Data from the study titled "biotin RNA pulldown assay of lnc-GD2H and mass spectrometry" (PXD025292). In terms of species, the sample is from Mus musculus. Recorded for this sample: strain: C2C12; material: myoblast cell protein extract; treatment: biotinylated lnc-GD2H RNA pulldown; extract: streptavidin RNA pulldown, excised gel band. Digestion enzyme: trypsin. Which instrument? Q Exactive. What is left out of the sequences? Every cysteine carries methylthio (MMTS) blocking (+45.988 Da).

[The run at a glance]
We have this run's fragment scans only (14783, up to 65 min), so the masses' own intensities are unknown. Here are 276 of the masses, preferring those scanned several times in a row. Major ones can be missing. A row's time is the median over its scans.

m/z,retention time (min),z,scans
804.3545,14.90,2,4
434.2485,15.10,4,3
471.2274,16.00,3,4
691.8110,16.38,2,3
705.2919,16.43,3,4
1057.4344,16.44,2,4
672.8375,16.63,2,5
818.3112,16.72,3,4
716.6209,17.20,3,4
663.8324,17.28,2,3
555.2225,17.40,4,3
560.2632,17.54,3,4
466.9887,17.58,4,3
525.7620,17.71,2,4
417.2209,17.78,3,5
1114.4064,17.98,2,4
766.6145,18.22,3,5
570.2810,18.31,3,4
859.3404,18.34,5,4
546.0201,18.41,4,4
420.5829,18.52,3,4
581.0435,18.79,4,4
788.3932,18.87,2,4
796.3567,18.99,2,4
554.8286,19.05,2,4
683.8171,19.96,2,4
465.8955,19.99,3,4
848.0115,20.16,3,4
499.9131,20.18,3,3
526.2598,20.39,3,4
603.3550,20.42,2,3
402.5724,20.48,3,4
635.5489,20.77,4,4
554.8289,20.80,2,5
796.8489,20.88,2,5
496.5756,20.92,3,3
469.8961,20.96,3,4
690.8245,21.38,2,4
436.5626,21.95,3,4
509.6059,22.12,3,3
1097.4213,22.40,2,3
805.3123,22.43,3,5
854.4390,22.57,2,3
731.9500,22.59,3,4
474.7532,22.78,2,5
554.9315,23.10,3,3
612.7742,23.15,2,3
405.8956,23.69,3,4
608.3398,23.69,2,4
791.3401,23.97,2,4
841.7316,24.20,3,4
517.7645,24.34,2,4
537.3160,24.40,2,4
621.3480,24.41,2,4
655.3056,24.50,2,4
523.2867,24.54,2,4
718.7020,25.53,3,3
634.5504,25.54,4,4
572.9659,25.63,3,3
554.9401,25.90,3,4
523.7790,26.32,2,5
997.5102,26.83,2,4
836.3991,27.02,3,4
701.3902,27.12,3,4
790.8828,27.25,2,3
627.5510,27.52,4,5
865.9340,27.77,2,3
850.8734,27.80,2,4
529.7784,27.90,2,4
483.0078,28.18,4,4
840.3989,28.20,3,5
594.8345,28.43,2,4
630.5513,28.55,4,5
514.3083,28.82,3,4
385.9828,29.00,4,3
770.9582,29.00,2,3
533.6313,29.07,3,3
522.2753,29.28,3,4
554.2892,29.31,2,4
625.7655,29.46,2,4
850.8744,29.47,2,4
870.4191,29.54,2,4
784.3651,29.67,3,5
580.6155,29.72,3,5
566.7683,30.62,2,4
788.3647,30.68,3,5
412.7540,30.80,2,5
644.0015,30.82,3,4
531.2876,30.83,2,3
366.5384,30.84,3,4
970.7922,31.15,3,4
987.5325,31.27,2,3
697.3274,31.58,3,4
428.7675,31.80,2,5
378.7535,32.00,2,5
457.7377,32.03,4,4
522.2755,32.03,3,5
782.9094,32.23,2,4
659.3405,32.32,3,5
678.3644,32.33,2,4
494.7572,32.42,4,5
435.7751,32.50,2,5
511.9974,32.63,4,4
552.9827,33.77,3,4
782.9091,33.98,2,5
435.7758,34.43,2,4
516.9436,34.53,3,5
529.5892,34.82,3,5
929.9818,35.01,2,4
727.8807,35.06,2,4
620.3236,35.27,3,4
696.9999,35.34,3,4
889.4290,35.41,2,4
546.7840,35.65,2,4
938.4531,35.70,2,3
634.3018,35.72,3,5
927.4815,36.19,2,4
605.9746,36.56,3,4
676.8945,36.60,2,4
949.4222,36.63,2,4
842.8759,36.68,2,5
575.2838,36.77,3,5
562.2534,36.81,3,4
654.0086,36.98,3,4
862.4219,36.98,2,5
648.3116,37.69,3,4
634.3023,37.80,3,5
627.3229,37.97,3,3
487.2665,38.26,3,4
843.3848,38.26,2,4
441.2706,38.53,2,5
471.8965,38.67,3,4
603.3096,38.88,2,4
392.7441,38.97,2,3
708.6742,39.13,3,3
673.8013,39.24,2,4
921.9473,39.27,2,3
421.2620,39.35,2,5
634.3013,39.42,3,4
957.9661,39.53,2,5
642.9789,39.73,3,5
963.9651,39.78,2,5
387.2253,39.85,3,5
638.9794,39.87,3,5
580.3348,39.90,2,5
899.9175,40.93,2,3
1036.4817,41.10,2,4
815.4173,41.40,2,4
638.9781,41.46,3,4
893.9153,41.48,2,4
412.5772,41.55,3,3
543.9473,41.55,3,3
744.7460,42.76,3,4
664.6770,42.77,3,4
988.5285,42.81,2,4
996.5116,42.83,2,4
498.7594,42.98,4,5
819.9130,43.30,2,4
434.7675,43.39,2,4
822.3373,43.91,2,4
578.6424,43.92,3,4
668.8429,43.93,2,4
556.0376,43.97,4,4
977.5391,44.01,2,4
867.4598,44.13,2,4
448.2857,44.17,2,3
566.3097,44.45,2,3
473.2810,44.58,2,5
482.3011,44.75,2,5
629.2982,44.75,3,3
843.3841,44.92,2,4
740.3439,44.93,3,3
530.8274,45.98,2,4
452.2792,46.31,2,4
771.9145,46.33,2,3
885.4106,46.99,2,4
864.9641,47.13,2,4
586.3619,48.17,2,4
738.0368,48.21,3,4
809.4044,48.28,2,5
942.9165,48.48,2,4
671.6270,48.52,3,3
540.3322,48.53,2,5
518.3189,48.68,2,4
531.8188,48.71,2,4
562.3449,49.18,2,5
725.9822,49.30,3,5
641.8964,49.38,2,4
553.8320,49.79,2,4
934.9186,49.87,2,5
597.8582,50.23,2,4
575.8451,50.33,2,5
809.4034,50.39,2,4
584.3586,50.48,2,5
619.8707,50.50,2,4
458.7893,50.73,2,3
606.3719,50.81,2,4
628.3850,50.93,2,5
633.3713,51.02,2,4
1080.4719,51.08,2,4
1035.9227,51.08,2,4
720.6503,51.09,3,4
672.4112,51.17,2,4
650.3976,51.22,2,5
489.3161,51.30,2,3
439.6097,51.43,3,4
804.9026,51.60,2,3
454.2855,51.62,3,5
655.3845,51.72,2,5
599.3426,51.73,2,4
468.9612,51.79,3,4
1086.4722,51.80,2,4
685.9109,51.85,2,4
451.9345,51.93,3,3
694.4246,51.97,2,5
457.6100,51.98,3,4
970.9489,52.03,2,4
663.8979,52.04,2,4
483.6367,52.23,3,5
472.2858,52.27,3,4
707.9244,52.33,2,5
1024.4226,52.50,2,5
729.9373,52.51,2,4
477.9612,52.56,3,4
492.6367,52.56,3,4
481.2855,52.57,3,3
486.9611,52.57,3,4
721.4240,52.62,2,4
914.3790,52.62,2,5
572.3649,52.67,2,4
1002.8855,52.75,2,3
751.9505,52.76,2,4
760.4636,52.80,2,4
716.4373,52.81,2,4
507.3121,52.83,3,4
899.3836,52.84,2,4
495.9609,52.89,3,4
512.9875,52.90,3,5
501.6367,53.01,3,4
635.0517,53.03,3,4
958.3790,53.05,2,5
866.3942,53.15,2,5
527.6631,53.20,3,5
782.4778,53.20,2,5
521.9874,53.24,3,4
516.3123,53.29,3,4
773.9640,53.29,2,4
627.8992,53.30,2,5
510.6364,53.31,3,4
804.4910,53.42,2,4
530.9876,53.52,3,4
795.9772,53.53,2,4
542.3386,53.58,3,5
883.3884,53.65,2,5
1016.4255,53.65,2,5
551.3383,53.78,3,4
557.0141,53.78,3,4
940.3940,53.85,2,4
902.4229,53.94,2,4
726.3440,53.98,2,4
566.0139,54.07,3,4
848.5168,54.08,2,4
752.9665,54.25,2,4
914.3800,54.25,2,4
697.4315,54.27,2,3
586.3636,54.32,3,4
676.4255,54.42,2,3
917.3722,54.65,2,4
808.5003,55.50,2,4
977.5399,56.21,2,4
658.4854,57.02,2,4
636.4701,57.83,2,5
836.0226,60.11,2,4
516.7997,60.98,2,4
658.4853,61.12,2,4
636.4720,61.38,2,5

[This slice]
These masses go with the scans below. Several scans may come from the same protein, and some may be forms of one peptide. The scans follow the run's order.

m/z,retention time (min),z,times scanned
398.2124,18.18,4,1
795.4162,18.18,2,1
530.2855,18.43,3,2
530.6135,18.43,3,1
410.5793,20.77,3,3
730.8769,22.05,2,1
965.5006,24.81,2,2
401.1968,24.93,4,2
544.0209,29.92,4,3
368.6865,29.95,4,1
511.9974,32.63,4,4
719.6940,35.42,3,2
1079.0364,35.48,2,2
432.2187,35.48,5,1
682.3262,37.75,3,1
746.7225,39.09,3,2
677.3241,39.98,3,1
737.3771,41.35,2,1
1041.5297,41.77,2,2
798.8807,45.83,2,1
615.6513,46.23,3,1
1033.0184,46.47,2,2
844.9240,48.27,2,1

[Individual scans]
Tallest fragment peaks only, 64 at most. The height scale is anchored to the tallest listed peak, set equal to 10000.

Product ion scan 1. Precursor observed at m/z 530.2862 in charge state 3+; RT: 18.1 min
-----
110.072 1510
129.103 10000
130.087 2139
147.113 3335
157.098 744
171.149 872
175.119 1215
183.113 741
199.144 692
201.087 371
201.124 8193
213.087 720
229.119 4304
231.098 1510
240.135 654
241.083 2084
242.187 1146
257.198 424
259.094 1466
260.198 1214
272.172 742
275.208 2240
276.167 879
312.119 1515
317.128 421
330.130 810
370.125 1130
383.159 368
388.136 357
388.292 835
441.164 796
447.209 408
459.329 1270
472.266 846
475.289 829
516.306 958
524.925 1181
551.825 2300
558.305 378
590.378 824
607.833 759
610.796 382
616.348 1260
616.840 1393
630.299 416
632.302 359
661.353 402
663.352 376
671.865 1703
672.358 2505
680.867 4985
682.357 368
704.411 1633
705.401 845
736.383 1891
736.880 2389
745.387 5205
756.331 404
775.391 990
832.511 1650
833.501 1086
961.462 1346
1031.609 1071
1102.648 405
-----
Proposed peptide: VEEEAAQKNMALKK (confident, 99%)
Protein: Myosin-9 (Myh9, Q8VDD5)
Labelled peaks: 129.103 [y1-H2O], 130.087 [y1-NH3], 147.113 [y1], 201.087 [internal EA], 201.124 [a2], 229.119 [b2], 231.098 [internal EE-CO], 241.083 [internal EE-H2O], 242.187 [internal LK], 257.198 [y2-H2O], 259.094 [internal EE], 275.208 [y2], 312.119 [internal EEA-H2O], 317.128 [internal NMA], 330.130 [internal EEA], 370.125 [internal EEE-H2O], 388.136 [internal EEE], 388.292 [y3], 459.329 [y4], 516.306 [y9++], 551.825 [y10++], 607.833 [y11-NH3++], 616.348 [y11++], 671.865 [y12-H2O++], 672.358 [y12-NH3++], 680.867 [y12++], 704.411 [y6], 736.383 [y13-H2O++], 736.880 [y13-NH3++], 745.387 [y13++], 832.511 [y7], 1031.609 [y9], 1102.648 [y10]
Looks chimeric with: VGENADSQIK (2+), giving 157.098 [b2], 260.198 [y2], 475.289 [y4], 661.353 [y6], 775.391 [y7], 961.462 [y9]

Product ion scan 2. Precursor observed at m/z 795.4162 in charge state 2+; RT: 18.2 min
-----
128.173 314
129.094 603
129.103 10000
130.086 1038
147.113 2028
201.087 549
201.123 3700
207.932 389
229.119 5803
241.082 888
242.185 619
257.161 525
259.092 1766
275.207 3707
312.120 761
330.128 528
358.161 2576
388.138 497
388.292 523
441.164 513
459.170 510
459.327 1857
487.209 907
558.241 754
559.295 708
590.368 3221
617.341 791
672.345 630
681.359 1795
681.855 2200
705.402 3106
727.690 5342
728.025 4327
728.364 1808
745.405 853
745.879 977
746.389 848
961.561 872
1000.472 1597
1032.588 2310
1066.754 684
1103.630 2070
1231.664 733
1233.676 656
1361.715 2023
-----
Compared with scan 1, the neutral mass is about 0.98 Da heavier. The peaks in common include scan 1's b2, y1, y2, y3 and y4. Moved by the same mass, divided by the ion's charge: scan 1's y6 to 705.402, y9 to 1032.588, y10 to 1103.630, y12++ to 681.359, y13++ to 745.879.
Proposed peptide: VEEEAAQKN[Deamidated]MALKK (confident, 99%)
Protein: Myosin-9 (Myh9, Q8VDD5)
Labelled peaks: 129.103 [y1-H2O], 130.086 [y1-NH3], 147.113 [y1], 201.087 [internal EA], 201.123 [a2], 229.119 [b2], 241.082 [internal EE-H2O], 242.185 [internal LK], 257.161 [internal QK], 259.092 [internal EE], 275.207 [y2], 312.120 [internal EEA-H2O], 330.128 [internal EEA], 358.161 [b3], 388.138 [internal EEE], 388.292 [y3], 459.170 [internal EEEA], 459.327 [y4], 487.209 [b4], 558.241 [b5], 590.368 [y5], 672.345 [y12-H2O++], 681.359 [y12++], 681.855 [y12++ isotope], 705.402 [y6], 745.879 [y13++], 961.561 [y8], 1000.472 [b9], 1032.588 [y9], 1103.630 [y10], 1361.715 [y12]

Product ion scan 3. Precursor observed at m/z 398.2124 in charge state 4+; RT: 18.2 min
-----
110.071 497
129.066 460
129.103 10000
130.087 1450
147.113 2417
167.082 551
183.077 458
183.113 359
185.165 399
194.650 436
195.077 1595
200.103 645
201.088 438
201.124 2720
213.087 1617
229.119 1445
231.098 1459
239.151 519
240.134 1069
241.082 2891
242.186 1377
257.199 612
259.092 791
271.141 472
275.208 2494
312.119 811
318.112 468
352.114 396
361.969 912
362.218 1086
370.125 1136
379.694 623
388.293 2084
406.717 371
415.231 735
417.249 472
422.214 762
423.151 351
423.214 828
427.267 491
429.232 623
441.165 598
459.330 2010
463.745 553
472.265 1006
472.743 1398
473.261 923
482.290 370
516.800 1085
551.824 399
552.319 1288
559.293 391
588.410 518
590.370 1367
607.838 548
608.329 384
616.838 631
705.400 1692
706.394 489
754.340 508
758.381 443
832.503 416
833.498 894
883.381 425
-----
Same neutral mass as scan 2, in a different charge state and at about the same time. The peaks in common include scan 2's b2, y1, y2, y3, y4, y5 and y6.
Proposed peptide: VEEEAAQKN[Deamidated]MALKK (confident, 99%)
Protein: Myosin-9 (Myh9, Q8VDD5)
Labelled peaks: 129.103 [y1-H2O], 130.087 [y1-NH3], 147.113 [y1], 194.650 [y3++], 201.124 [a2], 229.119 [b2], 257.199 [y2-H2O], 271.141 [internal AAQ], 275.208 [y2], 318.112 [internal N[Deamidated]MA], 388.293 [y3], 417.249 [y7++], 459.330 [y4], 516.800 [y9++], 552.319 [y10++], 590.370 [y5], 607.838 [y11-H2O++], 608.329 [y11-NH3++], 616.838 [y11++], 705.400 [y6], 833.498 [y7]

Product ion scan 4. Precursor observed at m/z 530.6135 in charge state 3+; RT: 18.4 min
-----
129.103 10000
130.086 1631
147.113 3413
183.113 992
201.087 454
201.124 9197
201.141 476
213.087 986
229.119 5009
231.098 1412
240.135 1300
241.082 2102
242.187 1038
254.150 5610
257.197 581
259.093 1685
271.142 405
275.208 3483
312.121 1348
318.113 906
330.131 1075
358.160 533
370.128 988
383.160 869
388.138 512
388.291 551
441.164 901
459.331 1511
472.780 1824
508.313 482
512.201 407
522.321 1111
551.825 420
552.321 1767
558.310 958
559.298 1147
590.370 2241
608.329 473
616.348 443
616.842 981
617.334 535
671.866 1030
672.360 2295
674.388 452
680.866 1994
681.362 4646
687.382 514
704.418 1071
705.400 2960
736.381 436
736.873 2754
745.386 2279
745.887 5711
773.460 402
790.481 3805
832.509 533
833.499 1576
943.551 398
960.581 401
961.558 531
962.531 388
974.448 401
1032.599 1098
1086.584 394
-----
The same neutral mass as scan 2, in a different charge state and at about the same time. Recurring here: that scan's y3, y4, y5, y6, y8, y9, y12++ and y13++.
Proposed peptide: VEEEAAQKN[Deamidated]MALKK (probable, 95%)
Protein: Myosin-9 (Myh9, Q8VDD5)
Labelled peaks: 129.103 [y1-H2O], 130.086 [y1-NH3], 147.113 [y1], 201.087 [internal EA], 201.124 [a2], 229.119 [b2], 231.098 [internal EE-CO], 241.082 [internal EE-H2O], 242.187 [internal LK], 257.197 [y2-H2O], 259.093 [internal EE], 271.142 [internal AAQ], 275.208 [y2], 312.121 [internal EEA-H2O], 318.113 [internal N[Deamidated]MA], 330.131 [internal EEA], 358.160 [b3], 370.128 [internal EEE-H2O], 388.138 [internal EEE], 388.291 [y3], 459.331 [y4], 552.321 [y10++], 590.370 [y5], 608.329 [y11-NH3++], 616.842 [y11++], 672.360 [y12-H2O++], 681.362 [y12++], 705.400 [y6], 736.873 [y13-H2O++], 745.887 [y13++], 833.499 [y7], 961.558 [y8], 1032.599 [y9], 1086.584 [y10-NH3]

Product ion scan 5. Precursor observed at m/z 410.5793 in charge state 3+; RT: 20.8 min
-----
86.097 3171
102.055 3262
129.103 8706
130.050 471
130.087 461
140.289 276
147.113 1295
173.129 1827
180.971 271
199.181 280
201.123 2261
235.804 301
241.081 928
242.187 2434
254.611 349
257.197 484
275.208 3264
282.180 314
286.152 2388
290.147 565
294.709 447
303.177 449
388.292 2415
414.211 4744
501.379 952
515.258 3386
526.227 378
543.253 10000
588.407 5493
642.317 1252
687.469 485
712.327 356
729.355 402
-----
Proposed peptide: REQEVSILKK (confident, 99%)
Protein: Myosin-9 (Myh9, Q8VDD5)
Labelled peaks: 86.097 [imm L/I], 102.055 [imm E], 129.103 [y1-H2O], 130.087 [y1-NH3], 147.113 [y1], 173.129 [internal SI-CO], 201.123 [internal SI], 242.187 [internal LK], 257.197 [y2-H2O], 275.208 [y2], 286.152 [b2], 294.709 [y5++], 388.292 [y3], 414.211 [b3], 501.379 [y4], 515.258 [a4], 526.227 [b4-NH3], 543.253 [b4], 588.407 [y5], 642.317 [b5], 687.469 [y6], 712.327 [b6-NH3], 729.355 [b6]

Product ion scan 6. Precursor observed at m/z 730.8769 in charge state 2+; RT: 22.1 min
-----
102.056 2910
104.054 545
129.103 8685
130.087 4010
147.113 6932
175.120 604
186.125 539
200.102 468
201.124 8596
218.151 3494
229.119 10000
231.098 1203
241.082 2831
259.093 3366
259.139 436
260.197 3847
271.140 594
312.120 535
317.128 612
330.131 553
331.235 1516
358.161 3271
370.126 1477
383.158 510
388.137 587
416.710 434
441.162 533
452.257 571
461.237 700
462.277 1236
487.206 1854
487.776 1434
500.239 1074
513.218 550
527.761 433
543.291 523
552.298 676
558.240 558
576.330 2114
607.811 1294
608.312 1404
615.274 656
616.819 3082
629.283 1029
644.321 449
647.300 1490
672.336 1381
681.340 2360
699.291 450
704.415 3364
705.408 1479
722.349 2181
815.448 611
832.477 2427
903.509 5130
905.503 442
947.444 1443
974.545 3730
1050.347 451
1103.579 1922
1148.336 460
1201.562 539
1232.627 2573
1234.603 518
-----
Against scan 1, this peptide measures about 128.10 Da lighter. Shared peaks include that scan's b2 and y1. Shifted by that mass, divided by the ion's charge: scan 1's y3 to 260.197 (y2 here), y4 to 331.235 (y3 here), y7 to 704.415 (y6 here), y9 to 903.509 (y8 here), y9++ to 452.257 (y8++ here).
Proposed peptide: VEEEAAQKNMALK (confident, 99%)
Protein: Myosin-9 (Myh9, Q8VDD5)
Labelled peaks: 102.056 [imm E], 104.054 [imm M], 129.103 [y1-H2O], 130.087 [y1-NH3], 147.113 [y1], 200.102 [internal AQ], 201.124 [a2], 229.119 [b2], 231.098 [internal EE-CO], 241.082 [internal EE-H2O], 259.093 [internal EE], 260.197 [y2], 271.140 [internal AAQ], 312.120 [internal EEA-H2O], 317.128 [internal NMA], 330.131 [internal EEA], 331.235 [y3], 358.161 [b3], 370.126 [internal EEE-H2O], 388.137 [internal EEE], 452.257 [y8++], 462.277 [y4], 487.206 [b4], 487.776 [y9++], 500.239 [b9++], 543.291 [y10-H2O++], 552.298 [y10++], 558.240 [b5], 607.811 [y11-H2O++], 608.312 [y11-NH3++], 616.819 [y11++], 629.283 [b6], 672.336 [y12-H2O++], 681.340 [y12++], 704.415 [y6], 722.349 [prec-NH3++], 815.448 [y7-NH3], 832.477 [y7], 903.509 [y8], 974.545 [y9], 1103.579 [y10], 1201.562 [b11], 1232.627 [y11]

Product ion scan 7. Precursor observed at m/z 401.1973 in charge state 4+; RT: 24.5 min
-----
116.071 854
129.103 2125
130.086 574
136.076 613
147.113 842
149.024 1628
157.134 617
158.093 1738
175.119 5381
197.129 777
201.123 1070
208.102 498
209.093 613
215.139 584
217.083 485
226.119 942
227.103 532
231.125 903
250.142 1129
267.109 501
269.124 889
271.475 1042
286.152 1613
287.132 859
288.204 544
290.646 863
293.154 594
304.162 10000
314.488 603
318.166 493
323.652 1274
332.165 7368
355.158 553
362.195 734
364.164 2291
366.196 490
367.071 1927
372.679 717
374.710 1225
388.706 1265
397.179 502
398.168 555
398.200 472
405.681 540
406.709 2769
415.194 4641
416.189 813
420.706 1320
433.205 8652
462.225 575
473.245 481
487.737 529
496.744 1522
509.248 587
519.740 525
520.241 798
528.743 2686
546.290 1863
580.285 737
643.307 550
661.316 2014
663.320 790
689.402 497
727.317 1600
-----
Proposed peptide: NKHEAM[Oxidation]ITDLEER (confident, 99%)
Protein: Myosin-9 (Myh9, Q8VDD5)
Labelled peaks: 158.093 [y1-NH3], 175.119 [y1], 197.129 [internal IT-H2O], 208.102 [y3-H2O++], 215.139 [internal IT], 217.083 [internal TD], 226.119 [b2-NH3], 267.109 [internal HE], 286.152 [y2-H2O], 287.132 [y2-NH3], 290.646 [b5++], 304.162 [y2], 314.488 [b8+++], 332.165 [internal AM[Oxidation]I], 355.158 [b6-H2O++], 362.195 [b3-H2O], 364.164 [b6++], 372.679 [y6-H2O++], 415.194 [y3-H2O], 420.706 [b7++], 433.205 [y3], 462.225 [b8-H2O++], 509.248 [b4], 519.740 [b9-H2O++], 528.743 [b9++], 546.290 [y4], 580.285 [b5], 643.307 [y5-H2O], 661.316 [y5], 663.320 [b6-CH4SO], 727.317 [b6]

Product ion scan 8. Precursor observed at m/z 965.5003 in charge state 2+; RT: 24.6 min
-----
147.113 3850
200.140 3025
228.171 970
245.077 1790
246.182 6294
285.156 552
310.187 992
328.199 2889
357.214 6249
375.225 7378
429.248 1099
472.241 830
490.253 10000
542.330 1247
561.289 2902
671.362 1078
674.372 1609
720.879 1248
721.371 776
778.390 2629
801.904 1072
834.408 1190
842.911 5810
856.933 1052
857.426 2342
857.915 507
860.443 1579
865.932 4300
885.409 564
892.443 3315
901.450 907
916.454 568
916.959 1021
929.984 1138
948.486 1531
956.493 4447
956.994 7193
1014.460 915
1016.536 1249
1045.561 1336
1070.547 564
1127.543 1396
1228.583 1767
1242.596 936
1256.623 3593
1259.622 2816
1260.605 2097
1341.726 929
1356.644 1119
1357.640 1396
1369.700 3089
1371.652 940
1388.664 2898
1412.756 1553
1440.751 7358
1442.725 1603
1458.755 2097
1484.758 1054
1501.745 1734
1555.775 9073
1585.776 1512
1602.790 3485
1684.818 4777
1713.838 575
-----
Proposed peptide: AKQTLENERGELAN[Deamidated]EVK (confident, 99%)
Protein: Myosin-9 (Myh9, Q8VDD5)
Labelled peaks: 147.113 [y1], 200.140 [b2], 228.171 [y2-H2O], 245.077 [internal N[Deamidated]E], 246.182 [y2], 310.187 [b3-H2O], 328.199 [b3], 357.214 [y3-H2O], 375.225 [y3], 429.248 [b4], 472.241 [y4-H2O], 490.253 [y4], 542.330 [b5], 561.289 [y5], 674.372 [y6], 720.879 [b13++], 778.390 [b14++], 801.904 [y14++], 834.408 [b15-NH3++], 842.911 [b15++], 856.933 [y15-H2O++], 857.426 [y15-NH3++], 860.443 [y8], 865.932 [y15++], 892.443 [b16++], 929.984 [y16++], 956.493 [prec-H2O++], 956.994 [prec-NH3++], 1016.536 [y9], 1242.596 [y11-NH3], 1256.623 [b11], 1259.622 [y11], 1369.700 [b12], 1371.652 [y12-NH3], 1388.664 [y12], 1412.756 [a13], 1440.751 [b13], 1501.745 [y13], 1555.775 [b14], 1585.776 [y14-NH3], 1602.790 [y14], 1684.818 [b15], 1713.838 [y15-NH3]

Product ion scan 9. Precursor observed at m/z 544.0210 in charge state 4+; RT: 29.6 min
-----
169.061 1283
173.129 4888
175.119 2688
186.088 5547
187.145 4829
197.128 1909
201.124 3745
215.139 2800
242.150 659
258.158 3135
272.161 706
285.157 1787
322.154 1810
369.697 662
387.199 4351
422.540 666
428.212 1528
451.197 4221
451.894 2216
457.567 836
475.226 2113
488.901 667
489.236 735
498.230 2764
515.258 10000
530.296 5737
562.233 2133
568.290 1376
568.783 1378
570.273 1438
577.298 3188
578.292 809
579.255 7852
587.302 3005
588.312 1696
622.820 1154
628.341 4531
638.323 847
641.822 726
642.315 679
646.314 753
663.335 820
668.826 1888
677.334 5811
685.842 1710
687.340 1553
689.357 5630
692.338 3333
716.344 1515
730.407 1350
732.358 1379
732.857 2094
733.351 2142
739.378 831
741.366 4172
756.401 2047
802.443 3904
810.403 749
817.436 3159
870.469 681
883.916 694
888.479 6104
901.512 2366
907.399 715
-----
Proposed peptide: KTLEDEAKTHEAQIQEM[Oxidation]R (confident, 99%)
Protein: Myosin-9 (Myh9, Q8VDD5)
Labelled peaks: 175.119 [y1], 258.158 [y2-CH4SO], 322.154 [y2], 387.199 [y3-CH4SO], 428.212 [b11+++], 451.197 [y3], 451.894 [b12+++], 515.258 [y4-CH4SO], 562.233 [y4-NH3], 568.290 [b10-H2O++], 568.783 [b10-NH3++], 570.273 [b5-NH3], 577.298 [b10++], 579.255 [y4], 587.302 [b5], 628.341 [y5-CH4SO], 641.822 [b11++], 668.826 [b12-NH3++], 677.334 [b12++], 692.338 [y5], 716.344 [b6], 732.358 [b13-H2O++], 732.857 [b13-NH3++], 741.366 [b13++], 756.401 [y6-CH4SO], 907.399 [y15-NH3++]

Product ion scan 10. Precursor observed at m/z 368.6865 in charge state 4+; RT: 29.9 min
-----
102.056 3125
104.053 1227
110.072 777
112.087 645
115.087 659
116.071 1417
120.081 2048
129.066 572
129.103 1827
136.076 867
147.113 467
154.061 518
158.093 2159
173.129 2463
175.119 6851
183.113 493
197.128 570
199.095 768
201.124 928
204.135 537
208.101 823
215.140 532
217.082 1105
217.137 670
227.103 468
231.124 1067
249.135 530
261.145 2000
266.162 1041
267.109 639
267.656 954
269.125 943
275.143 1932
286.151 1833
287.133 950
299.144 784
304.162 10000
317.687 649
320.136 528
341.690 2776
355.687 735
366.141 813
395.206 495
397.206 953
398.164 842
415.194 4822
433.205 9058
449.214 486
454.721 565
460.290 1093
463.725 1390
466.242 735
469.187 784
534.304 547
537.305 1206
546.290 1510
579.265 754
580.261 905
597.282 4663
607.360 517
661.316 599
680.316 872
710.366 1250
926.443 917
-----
Compared with scan 7, this peptide measures about 130.04 Da lighter. Shared peaks include scan 7's y1, y2, y3, y4 and y5. Moved by the same mass, divided by the ion's charge: that scan's b6 to 597.282 (b5 here), b6++ to 299.144 (b5++ here), b7++ to 355.687 (b6++ here), b9++ to 463.725 (b8++ here).
Proposed peptide: KHEAMITDLEER (confident, 99%)
Protein: Myosin-9 (Myh9, Q8VDD5)
Labelled peaks: 102.056 [imm E], 104.053 [imm M], 110.072 [imm H], 112.087 [imm R-NH3], 158.093 [y1-NH3], 175.119 [y1], 197.128 [internal IT-H2O], 208.101 [y3-H2O++], 215.140 [internal IT], 217.082 [internal TD], 249.135 [b2-NH3], 266.162 [b2], 267.109 [internal HE], 286.151 [y2-H2O], 287.133 [y2-NH3], 299.144 [b5++], 304.162 [y2], 355.687 [b6++], 395.206 [b3], 397.206 [b7-H2O++], 415.194 [y3-H2O], 433.205 [y3], 449.214 [b4-NH3], 454.721 [b8-H2O++], 463.725 [b8++], 466.242 [b4], 469.187 [internal HEAM], 546.290 [y4], 580.261 [b5-NH3], 597.282 [b5], 661.316 [y5], 710.366 [b6], 926.443 [b8]

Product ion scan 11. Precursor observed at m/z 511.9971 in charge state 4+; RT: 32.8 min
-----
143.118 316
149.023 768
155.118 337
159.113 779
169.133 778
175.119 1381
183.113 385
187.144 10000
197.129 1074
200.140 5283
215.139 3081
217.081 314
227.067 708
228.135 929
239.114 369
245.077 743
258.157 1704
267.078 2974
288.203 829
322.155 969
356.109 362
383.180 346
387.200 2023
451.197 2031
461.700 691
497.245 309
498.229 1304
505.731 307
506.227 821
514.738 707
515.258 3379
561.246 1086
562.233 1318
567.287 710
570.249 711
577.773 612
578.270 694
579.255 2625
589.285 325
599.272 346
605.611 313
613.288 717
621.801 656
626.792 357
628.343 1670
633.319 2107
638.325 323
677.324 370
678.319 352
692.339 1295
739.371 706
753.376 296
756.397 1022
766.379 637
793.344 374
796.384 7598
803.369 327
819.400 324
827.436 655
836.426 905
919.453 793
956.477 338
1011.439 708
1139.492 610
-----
Compared with scan 9, this peptide measures about 128.10 Da lighter. The peaks in common include that scan's y1, y2, y3, y4 and y5. Shifted by that mass, divided by the ion's charge: that scan's b11++ to 577.773 (b10++ here), b12++ to 613.288 (b11++ here), b13++ to 677.324 (b12++ here).
Proposed peptide: TLEDEAKTHEAQIQEM[Oxidation]R (confident, 99%)
Protein: Myosin-9 (Myh9, Q8VDD5)
Labelled peaks: 175.119 [y1], 187.144 [a2], 197.129 [b2-H2O], 215.139 [b2], 258.157 [y2-CH4SO], 322.155 [y2], 387.200 [y3-CH4SO], 451.197 [y3], 515.258 [y4-CH4SO], 561.246 [y4-H2O], 562.233 [y4-NH3], 577.773 [b10++], 578.270 [b10++ isotope], 579.255 [y4], 613.288 [b11++], 628.343 [y5-CH4SO], 677.324 [b12++], 692.339 [y5], 756.397 [y6-CH4SO], 803.369 [y6-NH3], 827.436 [y7-CH4SO], 956.477 [y8-CH4SO]

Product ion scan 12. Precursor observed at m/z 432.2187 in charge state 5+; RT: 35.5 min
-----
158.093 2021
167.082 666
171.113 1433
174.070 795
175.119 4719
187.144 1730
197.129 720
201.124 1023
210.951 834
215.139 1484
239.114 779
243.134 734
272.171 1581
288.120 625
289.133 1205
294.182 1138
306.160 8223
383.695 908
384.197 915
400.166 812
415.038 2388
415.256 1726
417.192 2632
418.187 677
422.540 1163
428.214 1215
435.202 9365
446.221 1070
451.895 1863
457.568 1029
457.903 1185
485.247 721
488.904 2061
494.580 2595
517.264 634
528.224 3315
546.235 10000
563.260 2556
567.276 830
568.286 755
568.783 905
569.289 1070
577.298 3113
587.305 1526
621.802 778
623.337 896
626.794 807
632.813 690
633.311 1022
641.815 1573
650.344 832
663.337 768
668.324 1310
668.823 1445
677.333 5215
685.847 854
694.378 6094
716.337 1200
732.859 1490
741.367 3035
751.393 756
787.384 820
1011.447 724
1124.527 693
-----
Compared with scan 9, this peptide measures about 16.00 Da lighter. The peaks in common include scan 9's b5, b10++, b11++, b11+++, b12++, b12+++, b13++ and y1. Moved by the same mass: that scan's y2 to 306.160, y3 to 435.202, y4 to 563.260.
Proposed peptide: KTLEDEAKTHEAQIQEMR (confident, 99%)
Protein: Myosin-9 (Myh9, Q8VDD5)
Labelled peaks: 158.093 [y1-NH3], 175.119 [y1], 187.144 [internal TL-CO], 197.129 [internal TL-H2O], 215.139 [internal TL], 239.114 [internal TH], 243.134 [internal LE], 289.133 [y2-NH3], 306.160 [y2], 417.192 [y3-H2O], 428.214 [b11+++], 435.202 [y3], 451.895 [b12+++], 457.568 [y11+++], 457.903 [y11+++ isotope], 494.580 [b13+++], 546.235 [y4-NH3], 563.260 [y4], 568.286 [b10-H2O++], 568.783 [b10-NH3++], 569.289 [b5-H2O], 577.298 [b10++], 587.305 [b5], 621.802 [y10++], 632.813 [b11-H2O++], 633.311 [b11-NH3++], 641.815 [b11++], 668.823 [b12-NH3++], 677.333 [b12++], 685.847 [y11++], 732.859 [b13-NH3++], 741.367 [b13++], 787.384 [b7], 1124.527 [y9-NH3]

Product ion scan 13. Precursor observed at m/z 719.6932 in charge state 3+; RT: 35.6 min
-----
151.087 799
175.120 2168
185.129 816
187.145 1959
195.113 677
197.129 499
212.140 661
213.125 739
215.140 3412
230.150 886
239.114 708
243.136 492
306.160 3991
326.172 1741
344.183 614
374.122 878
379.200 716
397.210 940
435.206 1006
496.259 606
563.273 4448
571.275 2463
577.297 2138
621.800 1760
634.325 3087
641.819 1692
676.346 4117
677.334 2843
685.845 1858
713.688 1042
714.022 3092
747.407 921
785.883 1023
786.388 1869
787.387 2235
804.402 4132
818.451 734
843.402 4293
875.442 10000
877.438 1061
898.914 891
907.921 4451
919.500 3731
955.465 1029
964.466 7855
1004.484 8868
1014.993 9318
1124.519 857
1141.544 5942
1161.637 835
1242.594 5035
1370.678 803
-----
The same neutral mass as scan 12, at another charge and at about the same time. Recurring here: that scan's b10++, b11++, b12++, y1, y2, y3, y10++ and y11++.
Proposed peptide: KTLEDEAKTHEAQIQEMR (confident, 99%)
Protein: Myosin-9 (Myh9, Q8VDD5)
Labelled peaks: 175.120 [y1], 187.145 [internal TL-CO], 197.129 [internal TL-H2O], 212.140 [b2-H2O], 213.125 [b2-NH3], 215.140 [internal TL], 230.150 [b2], 239.114 [internal TH], 243.136 [internal LE], 306.160 [y2], 326.172 [internal TLE-H2O], 344.183 [internal TLE], 374.122 [internal EDE], 435.206 [y3], 571.275 [y9++], 577.297 [b10++], 621.800 [y10++], 641.819 [b11++], 676.346 [y5], 677.334 [b12++], 685.845 [y11++], 713.688 [prec-H2O+++], 714.022 [prec-NH3+++], 785.883 [y13++], 786.388 [y6-H2O], 787.387 [b7], 804.402 [y6], 843.402 [y14++], 875.442 [y7], 898.914 [y15-H2O++], 907.921 [y15++], 955.465 [y16-H2O++], 964.466 [y16++], 1004.484 [y8], 1014.993 [y17++], 1124.519 [y9-NH3], 1141.544 [y9], 1242.594 [y10], 1370.678 [y11]

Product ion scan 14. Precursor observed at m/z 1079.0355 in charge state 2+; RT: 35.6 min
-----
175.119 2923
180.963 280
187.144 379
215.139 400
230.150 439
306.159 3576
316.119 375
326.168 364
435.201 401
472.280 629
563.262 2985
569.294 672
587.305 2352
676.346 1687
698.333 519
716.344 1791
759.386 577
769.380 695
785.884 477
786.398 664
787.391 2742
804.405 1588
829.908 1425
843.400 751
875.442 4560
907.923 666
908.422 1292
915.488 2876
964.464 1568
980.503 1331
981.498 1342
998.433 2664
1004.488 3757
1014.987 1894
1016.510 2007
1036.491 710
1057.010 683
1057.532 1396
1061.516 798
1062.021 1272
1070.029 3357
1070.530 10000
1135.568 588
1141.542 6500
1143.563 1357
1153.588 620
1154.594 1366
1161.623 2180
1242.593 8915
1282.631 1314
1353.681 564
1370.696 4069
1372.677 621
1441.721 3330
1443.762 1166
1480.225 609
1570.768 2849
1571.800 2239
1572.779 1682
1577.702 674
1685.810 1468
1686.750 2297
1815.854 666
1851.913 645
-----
Same neutral mass as scan 12, in a different charge state and at about the same time. Recurring here: that scan's b5, b7, y1, y2, y3 and y4.
Proposed peptide: KTLEDEAKTHEAQIQEMR (confident, 99%)
Protein: Myosin-9 (Myh9, Q8VDD5)
Labelled peaks: 175.119 [y1], 187.144 [internal TL-CO], 215.139 [internal TL], 230.150 [b2], 306.159 [y2], 435.201 [y3], 472.280 [b4], 563.262 [y4], 569.294 [b5-H2O], 587.305 [b5], 676.346 [y5], 698.333 [b6-H2O], 716.344 [b6], 759.386 [a7], 769.380 [b7-H2O], 785.884 [y13++], 786.398 [y6-H2O], 787.391 [b7], 804.405 [y6], 843.400 [y14++], 875.442 [y7], 907.923 [y15++], 908.422 [y15++ isotope], 915.488 [b8], 964.464 [y16++], 1004.488 [y8], 1014.987 [y17++], 1070.029 [prec-H2O++], 1070.530 [prec-NH3++], 1135.568 [b10-H2O], 1141.542 [y9], 1153.588 [b10], 1242.593 [y10], 1282.631 [b11], 1353.681 [b12], 1370.696 [y11], 1441.721 [y12], 1570.768 [y13], 1685.810 [y14], 1851.913 [b16]

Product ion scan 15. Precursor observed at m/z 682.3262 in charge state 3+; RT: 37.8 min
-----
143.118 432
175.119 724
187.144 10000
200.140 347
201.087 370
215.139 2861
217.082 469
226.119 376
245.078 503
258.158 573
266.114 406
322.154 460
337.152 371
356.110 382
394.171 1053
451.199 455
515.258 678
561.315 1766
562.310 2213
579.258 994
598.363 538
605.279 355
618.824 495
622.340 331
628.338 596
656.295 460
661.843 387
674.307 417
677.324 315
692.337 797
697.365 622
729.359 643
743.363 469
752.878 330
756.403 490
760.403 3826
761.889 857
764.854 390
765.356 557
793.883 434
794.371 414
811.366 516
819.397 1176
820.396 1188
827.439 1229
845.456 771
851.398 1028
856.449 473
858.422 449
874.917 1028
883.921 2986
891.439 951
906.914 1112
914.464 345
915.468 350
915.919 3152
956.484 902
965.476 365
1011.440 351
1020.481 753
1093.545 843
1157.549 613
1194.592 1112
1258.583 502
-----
Same neutral mass as scan 11, in a different charge state, but 5 min later. Recurring here: that scan's b2, b12++, y1, y2, y3, y4 and y5.
Proposed peptide: TLEDEAKTHEAQIQEM[Oxidation]R (confident, 99%)
Protein: Myosin-9 (Myh9, Q8VDD5)
Labelled peaks: 175.119 [y1], 187.144 [a2], 200.140 [internal AK], 201.087 [internal EA], 215.139 [b2], 217.082 [internal ED-CO], 245.078 [internal ED], 258.158 [y2-CH4SO], 322.154 [y2], 451.199 [y3], 515.258 [y4-CH4SO], 579.258 [y4], 628.338 [y5-CH4SO], 677.324 [b12++], 692.337 [y5], 697.365 [y12-CH4SO++], 729.359 [y12++], 756.403 [y6-CH4SO], 761.889 [y13-CH4SO++], 793.883 [y13++], 819.397 [y14-CH4SO++], 820.396 [y6], 827.439 [y7-CH4SO], 851.398 [y14++], 883.921 [y15-CH4SO++], 891.439 [y7], 906.914 [y15-H2O++], 915.919 [y15++], 956.484 [y8-CH4SO], 1020.481 [y8], 1093.545 [y9-CH4SO], 1157.549 [y9], 1194.592 [y10-CH4SO], 1258.583 [y10]

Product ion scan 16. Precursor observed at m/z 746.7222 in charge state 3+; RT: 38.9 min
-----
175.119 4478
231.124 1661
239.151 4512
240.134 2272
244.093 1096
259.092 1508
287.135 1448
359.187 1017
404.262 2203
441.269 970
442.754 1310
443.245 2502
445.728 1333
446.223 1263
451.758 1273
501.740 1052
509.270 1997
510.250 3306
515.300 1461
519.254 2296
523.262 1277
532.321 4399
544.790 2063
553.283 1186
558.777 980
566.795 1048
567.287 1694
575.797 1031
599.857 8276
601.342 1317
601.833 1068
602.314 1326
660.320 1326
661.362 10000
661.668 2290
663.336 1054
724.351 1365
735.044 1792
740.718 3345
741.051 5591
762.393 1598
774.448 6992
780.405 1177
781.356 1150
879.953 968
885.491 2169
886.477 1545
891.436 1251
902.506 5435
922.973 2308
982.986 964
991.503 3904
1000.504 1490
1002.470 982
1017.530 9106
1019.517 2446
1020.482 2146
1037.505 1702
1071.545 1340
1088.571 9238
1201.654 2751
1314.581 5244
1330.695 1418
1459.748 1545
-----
Proposed peptide: QKHSQAVEELADQLEQTKR (confident, 99%)
Protein: Myosin-9 (Myh9, Q8VDD5)
Labelled peaks: 175.119 [y1], 239.151 [b2-H2O], 240.134 [b2-NH3], 244.093 [internal DQ], 259.092 [internal EE], 287.135 [internal SQA], 404.262 [y3], 442.754 [y7-H2O++], 443.245 [y7-NH3++], 445.728 [b8-H2O++], 446.223 [b8-NH3++], 451.758 [y7++], 509.270 [y8++], 510.250 [b9-H2O++], 519.254 [b9++], 532.321 [y4], 544.790 [y9++], 566.795 [b10-H2O++], 567.287 [b10-NH3++], 575.797 [b10++], 602.314 [b11-H2O++], 660.320 [b12-NH3++], 661.362 [y5], 724.351 [b13-NH3++], 740.718 [prec-H2O+++], 741.051 [prec-NH3+++], 762.393 [b7-NH3], 774.448 [y6], 891.436 [b8-NH3], 902.506 [y7], 922.973 [y16++], 982.986 [y17-NH3++], 991.503 [y17++], 1000.504 [y8-NH3], 1017.530 [y8], 1020.482 [b9-NH3], 1037.505 [b9], 1071.545 [y9-NH3], 1088.571 [y9], 1201.654 [y10], 1330.695 [y11], 1459.748 [y12]

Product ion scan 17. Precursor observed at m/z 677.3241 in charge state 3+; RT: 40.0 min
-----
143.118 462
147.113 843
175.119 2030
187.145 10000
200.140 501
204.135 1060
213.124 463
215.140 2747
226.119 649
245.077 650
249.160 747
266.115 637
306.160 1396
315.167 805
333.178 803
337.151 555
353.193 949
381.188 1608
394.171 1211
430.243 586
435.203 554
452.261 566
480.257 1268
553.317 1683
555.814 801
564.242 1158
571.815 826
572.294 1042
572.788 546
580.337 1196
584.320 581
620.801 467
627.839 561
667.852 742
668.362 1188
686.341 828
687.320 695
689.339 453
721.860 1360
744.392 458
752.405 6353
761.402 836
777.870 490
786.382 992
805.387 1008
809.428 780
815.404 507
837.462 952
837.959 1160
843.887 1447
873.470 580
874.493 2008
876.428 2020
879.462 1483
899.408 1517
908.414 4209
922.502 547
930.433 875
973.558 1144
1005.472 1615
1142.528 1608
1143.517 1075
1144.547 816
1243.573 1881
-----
Relative to scan 15, the neutral mass is about 15.01 Da lighter. The peaks in common include that scan's b2 and y1. Shifted by that mass: that scan's y4 to 564.242, y6 to 805.387, y7 to 876.428, y8 to 1005.472, y9 to 1142.528.
Proposed peptide: TLEDEAKTHEAQIQ[Deamidated]EMR (probable, 90%) / TLEDEAKTHEAQ[Deamidated]IQEMR (unlikely, 5%)
Same sequence; the site is what is uncertain.
Protein: Myosin-9 (Myh9, Q8VDD5)
Labelled peaks under the best match: 175.119 [y1], 187.145 [a2], 200.140 [internal AK], 215.140 [b2], 245.077 [internal ED], 306.160 [y2], 435.203 [y3], 564.242 [y4], 686.341 [y11++], 721.860 [y12++], 777.870 [y13-NH3++], 786.382 [y13++], 805.387 [y6], 843.887 [y14++], 876.428 [y7], 899.408 [y15-H2O++], 908.414 [y15++], 1005.472 [y8], 1142.528 [y9], 1243.573 [y10]

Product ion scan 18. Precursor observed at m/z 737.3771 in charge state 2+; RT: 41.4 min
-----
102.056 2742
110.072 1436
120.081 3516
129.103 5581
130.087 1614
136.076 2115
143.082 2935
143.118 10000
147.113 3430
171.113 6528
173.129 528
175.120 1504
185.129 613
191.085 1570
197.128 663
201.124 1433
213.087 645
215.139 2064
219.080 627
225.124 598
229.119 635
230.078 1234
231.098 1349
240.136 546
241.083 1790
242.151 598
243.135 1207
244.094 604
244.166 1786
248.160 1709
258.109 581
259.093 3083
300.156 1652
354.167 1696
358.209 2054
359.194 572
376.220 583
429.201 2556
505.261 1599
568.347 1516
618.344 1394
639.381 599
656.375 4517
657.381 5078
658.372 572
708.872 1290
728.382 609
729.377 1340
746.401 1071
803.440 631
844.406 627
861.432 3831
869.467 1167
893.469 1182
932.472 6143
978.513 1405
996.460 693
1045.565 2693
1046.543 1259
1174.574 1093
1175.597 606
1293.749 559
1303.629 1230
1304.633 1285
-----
Proposed peptide: AVEELADQLEQTK (confident, 99%)
Protein: Myosin-9 (Myh9, Q8VDD5)
Labelled peaks: 102.056 [imm E], 129.103 [y1-H2O], 130.087 [y1-NH3], 143.118 [a2], 147.113 [y1], 171.113 [b2], 185.129 [internal LA], 201.124 [internal VE-CO], 215.139 [internal EL-CO], 225.124 [internal EL-H2O], 229.119 [internal VE], 231.098 [internal EE-CO], 241.083 [internal EE-H2O], 242.151 [internal QL], 243.135 [internal EL], 244.094 [internal DQ], 248.160 [y2], 258.109 [internal EQ], 259.093 [internal EE], 300.156 [b3], 358.209 [y3-H2O], 359.194 [y3-NH3], 376.220 [y3], 429.201 [b4], 505.261 [y4], 618.344 [y5], 728.382 [prec-H2O++], 729.377 [y6-NH3], 746.401 [y6], 844.406 [y7-NH3], 861.432 [y7], 932.472 [y8], 1045.565 [y9], 1303.629 [y11], 1304.633 [y11 isotope]

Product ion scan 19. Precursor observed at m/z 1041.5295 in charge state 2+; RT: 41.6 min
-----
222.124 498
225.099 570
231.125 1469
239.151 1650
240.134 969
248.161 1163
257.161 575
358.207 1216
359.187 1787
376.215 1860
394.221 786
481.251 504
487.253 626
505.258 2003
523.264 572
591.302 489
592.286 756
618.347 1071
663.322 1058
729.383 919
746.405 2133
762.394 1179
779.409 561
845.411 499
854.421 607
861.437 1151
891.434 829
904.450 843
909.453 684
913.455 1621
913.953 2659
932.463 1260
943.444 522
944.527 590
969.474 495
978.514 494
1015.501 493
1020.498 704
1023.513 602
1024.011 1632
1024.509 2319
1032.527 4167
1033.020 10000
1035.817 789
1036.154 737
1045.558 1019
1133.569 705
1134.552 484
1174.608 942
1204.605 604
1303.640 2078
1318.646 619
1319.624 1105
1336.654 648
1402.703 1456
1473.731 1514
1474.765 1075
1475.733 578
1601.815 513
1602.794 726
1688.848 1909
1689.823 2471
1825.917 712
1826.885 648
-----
Relative to scan 16, the neutral mass is about 156.10 Da lighter. Moved by the same mass: that scan's y3 to 248.161 (y2 here), y4 to 376.215 (y3 here), y5 to 505.258 (y4 here), y6 to 618.347 (y5 here), y7 to 746.405 (y6 here).
Proposed peptide: QKHSQAVEELADQLEQTK (confident, 99%)
Protein: Myosin-9 (Myh9, Q8VDD5)
Labelled peaks: 225.099 [internal HS], 239.151 [b2-H2O], 240.134 [b2-NH3], 248.161 [y2], 257.161 [b2], 358.207 [y3-H2O], 359.187 [y3-NH3], 376.215 [y3], 394.221 [b3], 481.251 [b4], 487.253 [y4-H2O], 505.258 [y4], 591.302 [b5-H2O], 592.286 [b5-NH3], 618.347 [y5], 663.322 [b6-NH3], 729.383 [y6-NH3], 746.405 [y6], 762.394 [b7-NH3], 779.409 [b7], 845.411 [b15-NH3++], 861.437 [y7], 891.434 [b8-NH3], 904.450 [y16-H2O++], 909.453 [b16-NH3++], 913.455 [y16++], 913.953 [y16++ isotope], 932.463 [y8], 1032.527 [prec-H2O++], 1033.020 [prec-NH3++], 1045.558 [y9], 1133.569 [b10-NH3], 1174.608 [y10], 1204.605 [b11-NH3], 1303.640 [y11], 1318.646 [b12-H2O], 1319.624 [b12-NH3], 1336.654 [b12], 1402.703 [y12], 1473.731 [y13], 1601.815 [y14], 1688.848 [y15], 1689.823 [b15-NH3], 1825.917 [y16]

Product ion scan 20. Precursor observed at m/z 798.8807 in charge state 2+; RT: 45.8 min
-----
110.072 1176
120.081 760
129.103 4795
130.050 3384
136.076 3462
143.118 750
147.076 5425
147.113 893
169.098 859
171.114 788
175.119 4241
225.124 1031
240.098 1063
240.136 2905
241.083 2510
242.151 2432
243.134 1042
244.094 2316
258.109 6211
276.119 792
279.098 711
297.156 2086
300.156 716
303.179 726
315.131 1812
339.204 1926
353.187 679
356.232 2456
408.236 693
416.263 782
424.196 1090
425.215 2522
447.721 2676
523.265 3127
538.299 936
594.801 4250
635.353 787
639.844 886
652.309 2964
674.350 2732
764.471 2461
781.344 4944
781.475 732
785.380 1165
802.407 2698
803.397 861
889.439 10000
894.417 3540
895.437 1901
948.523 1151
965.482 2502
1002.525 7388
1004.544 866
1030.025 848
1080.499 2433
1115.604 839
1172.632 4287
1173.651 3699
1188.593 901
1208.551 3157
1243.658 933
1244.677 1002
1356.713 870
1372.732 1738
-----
Proposed peptide: HSQAVEELADQLEQ (confident, 99%)
Protein: Myosin-9 (Myh9, Q8VDD5)
Labelled peaks: 110.072 [imm H], 130.050 [y1-NH3], 147.076 [y1], 258.109 [y2-H2O], 276.119 [y2], 300.156 [internal AVE], 315.131 [internal ADQ], 424.196 [b4], 447.721 [b8++], 523.265 [b5], 652.309 [b6], 781.344 [b7], 894.417 [b8], 965.482 [b9], 1080.499 [b10], 1208.551 [b11]

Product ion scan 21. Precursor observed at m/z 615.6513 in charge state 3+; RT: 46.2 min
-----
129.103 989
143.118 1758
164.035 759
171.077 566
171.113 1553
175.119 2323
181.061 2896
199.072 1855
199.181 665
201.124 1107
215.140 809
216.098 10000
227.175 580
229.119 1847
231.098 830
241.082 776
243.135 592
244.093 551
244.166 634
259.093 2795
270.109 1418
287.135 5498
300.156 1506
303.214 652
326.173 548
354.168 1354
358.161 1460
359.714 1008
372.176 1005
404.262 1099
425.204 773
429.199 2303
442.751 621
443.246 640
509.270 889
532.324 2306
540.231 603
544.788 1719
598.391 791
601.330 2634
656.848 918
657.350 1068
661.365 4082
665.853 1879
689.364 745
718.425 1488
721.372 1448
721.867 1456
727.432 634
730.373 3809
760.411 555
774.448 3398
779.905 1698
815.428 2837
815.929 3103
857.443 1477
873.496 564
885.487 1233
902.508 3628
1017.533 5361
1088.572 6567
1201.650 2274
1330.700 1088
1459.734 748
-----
Against scan 16, the neutral mass is about 393.21 Da lighter. The peaks in common include scan 16's y7, y8, y8++, y9, y9++, y10, y11 and y12.
Proposed peptide: SQAVEELADQLEQTKR (confident, 99%)
Protein: Myosin-9 (Myh9, Q8VDD5)
Labelled peaks: 143.118 [internal AV-CO], 171.113 [internal AV], 175.119 [y1], 199.072 [b2-NH3], 201.124 [internal VE-CO], 215.140 [internal EL-CO], 216.098 [b2], 229.119 [internal VE], 231.098 [internal EE-CO], 241.082 [internal EE-H2O], 243.135 [internal EL], 244.093 [internal DQ], 259.093 [internal EE], 270.109 [b3-NH3], 287.135 [b3], 300.156 [internal AVE], 303.214 [y2], 354.168 [internal EEL-H2O], 358.161 [internal VEE], 372.176 [internal EEL], 404.262 [y3], 429.199 [internal AVEE], 442.751 [y7-H2O++], 443.246 [y7-NH3++], 509.270 [y8++], 532.324 [y4], 544.788 [y9++], 601.330 [y10++], 656.848 [y11-H2O++], 657.350 [y11-H2O++ isotope], 661.365 [y5], 665.853 [y11++], 721.372 [y12-H2O++], 721.867 [y12-NH3++], 730.373 [y12++], 774.448 [y6], 779.905 [y13++], 815.428 [y14++], 815.929 [y14++ isotope], 885.487 [y7-NH3], 902.508 [y7], 1017.533 [y8], 1088.572 [y9], 1201.650 [y10], 1330.700 [y11], 1459.734 [y12]

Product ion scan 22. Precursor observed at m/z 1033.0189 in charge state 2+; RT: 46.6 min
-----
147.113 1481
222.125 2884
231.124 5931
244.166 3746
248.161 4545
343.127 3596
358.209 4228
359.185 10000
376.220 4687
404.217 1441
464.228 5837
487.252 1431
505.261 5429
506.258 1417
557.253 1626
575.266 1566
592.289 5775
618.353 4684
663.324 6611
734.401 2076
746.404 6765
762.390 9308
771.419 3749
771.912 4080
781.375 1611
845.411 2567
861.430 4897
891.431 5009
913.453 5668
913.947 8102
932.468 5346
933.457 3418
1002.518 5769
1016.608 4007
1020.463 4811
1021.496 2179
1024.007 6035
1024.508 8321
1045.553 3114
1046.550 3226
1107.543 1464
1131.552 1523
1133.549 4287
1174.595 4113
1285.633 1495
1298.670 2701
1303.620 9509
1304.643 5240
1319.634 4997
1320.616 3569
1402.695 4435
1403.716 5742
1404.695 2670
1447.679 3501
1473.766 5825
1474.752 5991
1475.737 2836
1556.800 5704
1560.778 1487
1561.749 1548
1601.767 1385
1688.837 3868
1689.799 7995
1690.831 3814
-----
Compared with scan 19, this peptide measures about 17.02 Da lighter. Shared peaks include that scan's y7, y8, y9, y10, y11, y12, y15 and y16++. Moved by the same mass: that scan's b4 to 464.228, b7 to 762.390, b12 to 1319.634.
Proposed peptide: [Gln->pyro-Glu]-QKHSQAVEELADQLEQTK (confident, 99%)
Protein: Myosin-9 (Myh9, Q8VDD5)
Labelled peaks: 147.113 [y1], 222.125 [b2-H2O], 248.161 [y2], 358.209 [y3-H2O], 359.185 [b3-H2O], 376.220 [y3], 464.228 [b4], 487.252 [y4-H2O], 505.261 [y4], 575.266 [b5-NH3], 592.289 [b5], 618.353 [y5], 663.324 [b6], 746.404 [y6], 762.390 [b7], 845.411 [b15++], 861.430 [y7], 891.431 [b8], 913.453 [y16++], 913.947 [y16++ isotope], 932.468 [y8], 1020.463 [b9], 1024.007 [prec-H2O++], 1024.508 [prec-NH3++], 1045.553 [y9], 1046.550 [y9 isotope], 1133.549 [b10], 1174.595 [y10], 1285.633 [y11-H2O], 1303.620 [y11], 1319.634 [b12], 1402.695 [y12], 1447.679 [b13], 1473.766 [y13], 1560.778 [b14], 1688.837 [y15], 1689.799 [b15]

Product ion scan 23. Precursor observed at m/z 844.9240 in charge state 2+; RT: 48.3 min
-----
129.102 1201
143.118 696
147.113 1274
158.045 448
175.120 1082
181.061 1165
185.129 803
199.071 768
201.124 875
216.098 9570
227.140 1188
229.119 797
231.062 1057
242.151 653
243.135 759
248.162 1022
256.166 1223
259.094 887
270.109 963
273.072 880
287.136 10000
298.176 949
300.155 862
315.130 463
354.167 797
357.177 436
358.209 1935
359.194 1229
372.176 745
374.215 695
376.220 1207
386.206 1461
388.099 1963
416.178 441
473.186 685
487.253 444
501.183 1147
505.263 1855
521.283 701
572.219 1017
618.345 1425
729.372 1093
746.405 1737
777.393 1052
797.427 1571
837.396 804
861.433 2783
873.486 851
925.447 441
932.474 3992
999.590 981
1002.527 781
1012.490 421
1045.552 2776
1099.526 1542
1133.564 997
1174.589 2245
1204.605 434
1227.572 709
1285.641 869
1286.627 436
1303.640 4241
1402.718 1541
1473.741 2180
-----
Against scan 21, the neutral mass is about 156.10 Da lighter. Recurring here: that scan's b2 and b3. Shifted by that mass: that scan's y2 to 147.113 (y1 here), y3 to 248.162 (y2 here), y4 to 376.220 (y3 here), y5 to 505.263 (y4 here), y6 to 618.345 (y5 here).
Proposed peptide: SQAVEELADQLEQTK (confident, 99%)
Protein: Myosin-9 (Myh9, Q8VDD5)
Labelled peaks: 129.102 [y1-H2O], 147.113 [y1], 185.129 [internal LA], 199.071 [b2-NH3], 201.124 [internal VE-CO], 216.098 [b2], 229.119 [internal VE], 242.151 [internal QL], 243.135 [internal EL], 248.162 [y2], 259.094 [internal EE], 270.109 [b3-NH3], 287.136 [b3], 300.155 [internal AVE], 315.130 [internal ADQ], 354.167 [internal EEL-H2O], 357.177 [internal DQL], 358.209 [y3-H2O], 359.194 [y3-NH3], 372.176 [internal EEL], 376.220 [y3], 386.206 [b4], 487.253 [y4-H2O], 505.263 [y4], 618.345 [y5], 729.372 [y6-NH3], 746.405 [y6], 861.433 [y7], 932.474 [y8], 1045.552 [y9], 1174.589 [y10], 1285.641 [y11-H2O], 1286.627 [y11-NH3], 1303.640 [y11], 1402.718 [y12], 1473.741 [y13]

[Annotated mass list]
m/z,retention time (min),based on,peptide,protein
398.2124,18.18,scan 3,VEEEAAQKN[Deamidated]MALKK,Myh9
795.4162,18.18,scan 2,VEEEAAQKN[Deamidated]MALKK,Myh9
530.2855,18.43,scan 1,VEEEAAQKNMALKK,Myh9
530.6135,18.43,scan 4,VEEEAAQKN[Deamidated]MALKK,Myh9
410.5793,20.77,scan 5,REQEVSILKK,Myh9
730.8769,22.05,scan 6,VEEEAAQKNMALK,Myh9
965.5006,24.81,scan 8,AKQTLENERGELAN[Deamidated]EVK,Myh9
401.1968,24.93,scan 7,NKHEAM[Oxidation]ITDLEER,Myh9
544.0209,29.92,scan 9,KTLEDEAKTHEAQIQEM[Oxidation]R,Myh9
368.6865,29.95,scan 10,KHEAMITDLEER,Myh9
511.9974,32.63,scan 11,TLEDEAKTHEAQIQEM[Oxidation]R,Myh9
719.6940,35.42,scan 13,KTLEDEAKTHEAQIQEMR,Myh9
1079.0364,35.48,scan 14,KTLEDEAKTHEAQIQEMR,Myh9
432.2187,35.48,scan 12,KTLEDEAKTHEAQIQEMR,Myh9
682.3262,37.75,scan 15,TLEDEAKTHEAQIQEM[Oxidation]R,Myh9
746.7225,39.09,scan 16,QKHSQAVEELADQLEQTKR,Myh9
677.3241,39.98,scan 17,TLEDEAKTHEAQIQ[Deamidated]EMR (site uncertain),Myh9
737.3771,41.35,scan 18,AVEELADQLEQTK,Myh9
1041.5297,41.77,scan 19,QKHSQAVEELADQLEQTK,Myh9
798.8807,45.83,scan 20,HSQAVEELADQLEQ,Myh9
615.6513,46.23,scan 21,SQAVEELADQLEQTKR,Myh9
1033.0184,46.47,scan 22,[Gln->pyro-Glu]-QKHSQAVEELADQLEQTK,Myh9
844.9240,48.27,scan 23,SQAVEELADQLEQTK,Myh9

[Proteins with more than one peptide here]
- Scans 1, 2, 3, 4, 5, 6, 7, 8, 9, 10, 11, 12, 13, 14, 15, 16, 17, 18, 19, 20, 21, 22 and 23: 14 peptides of Myosin-9 (Myh9, Q8VDD5). These scans cover residues 1023-1035, 1092-1105, 1165-1210 and 1218-1234 of its 1960 residues.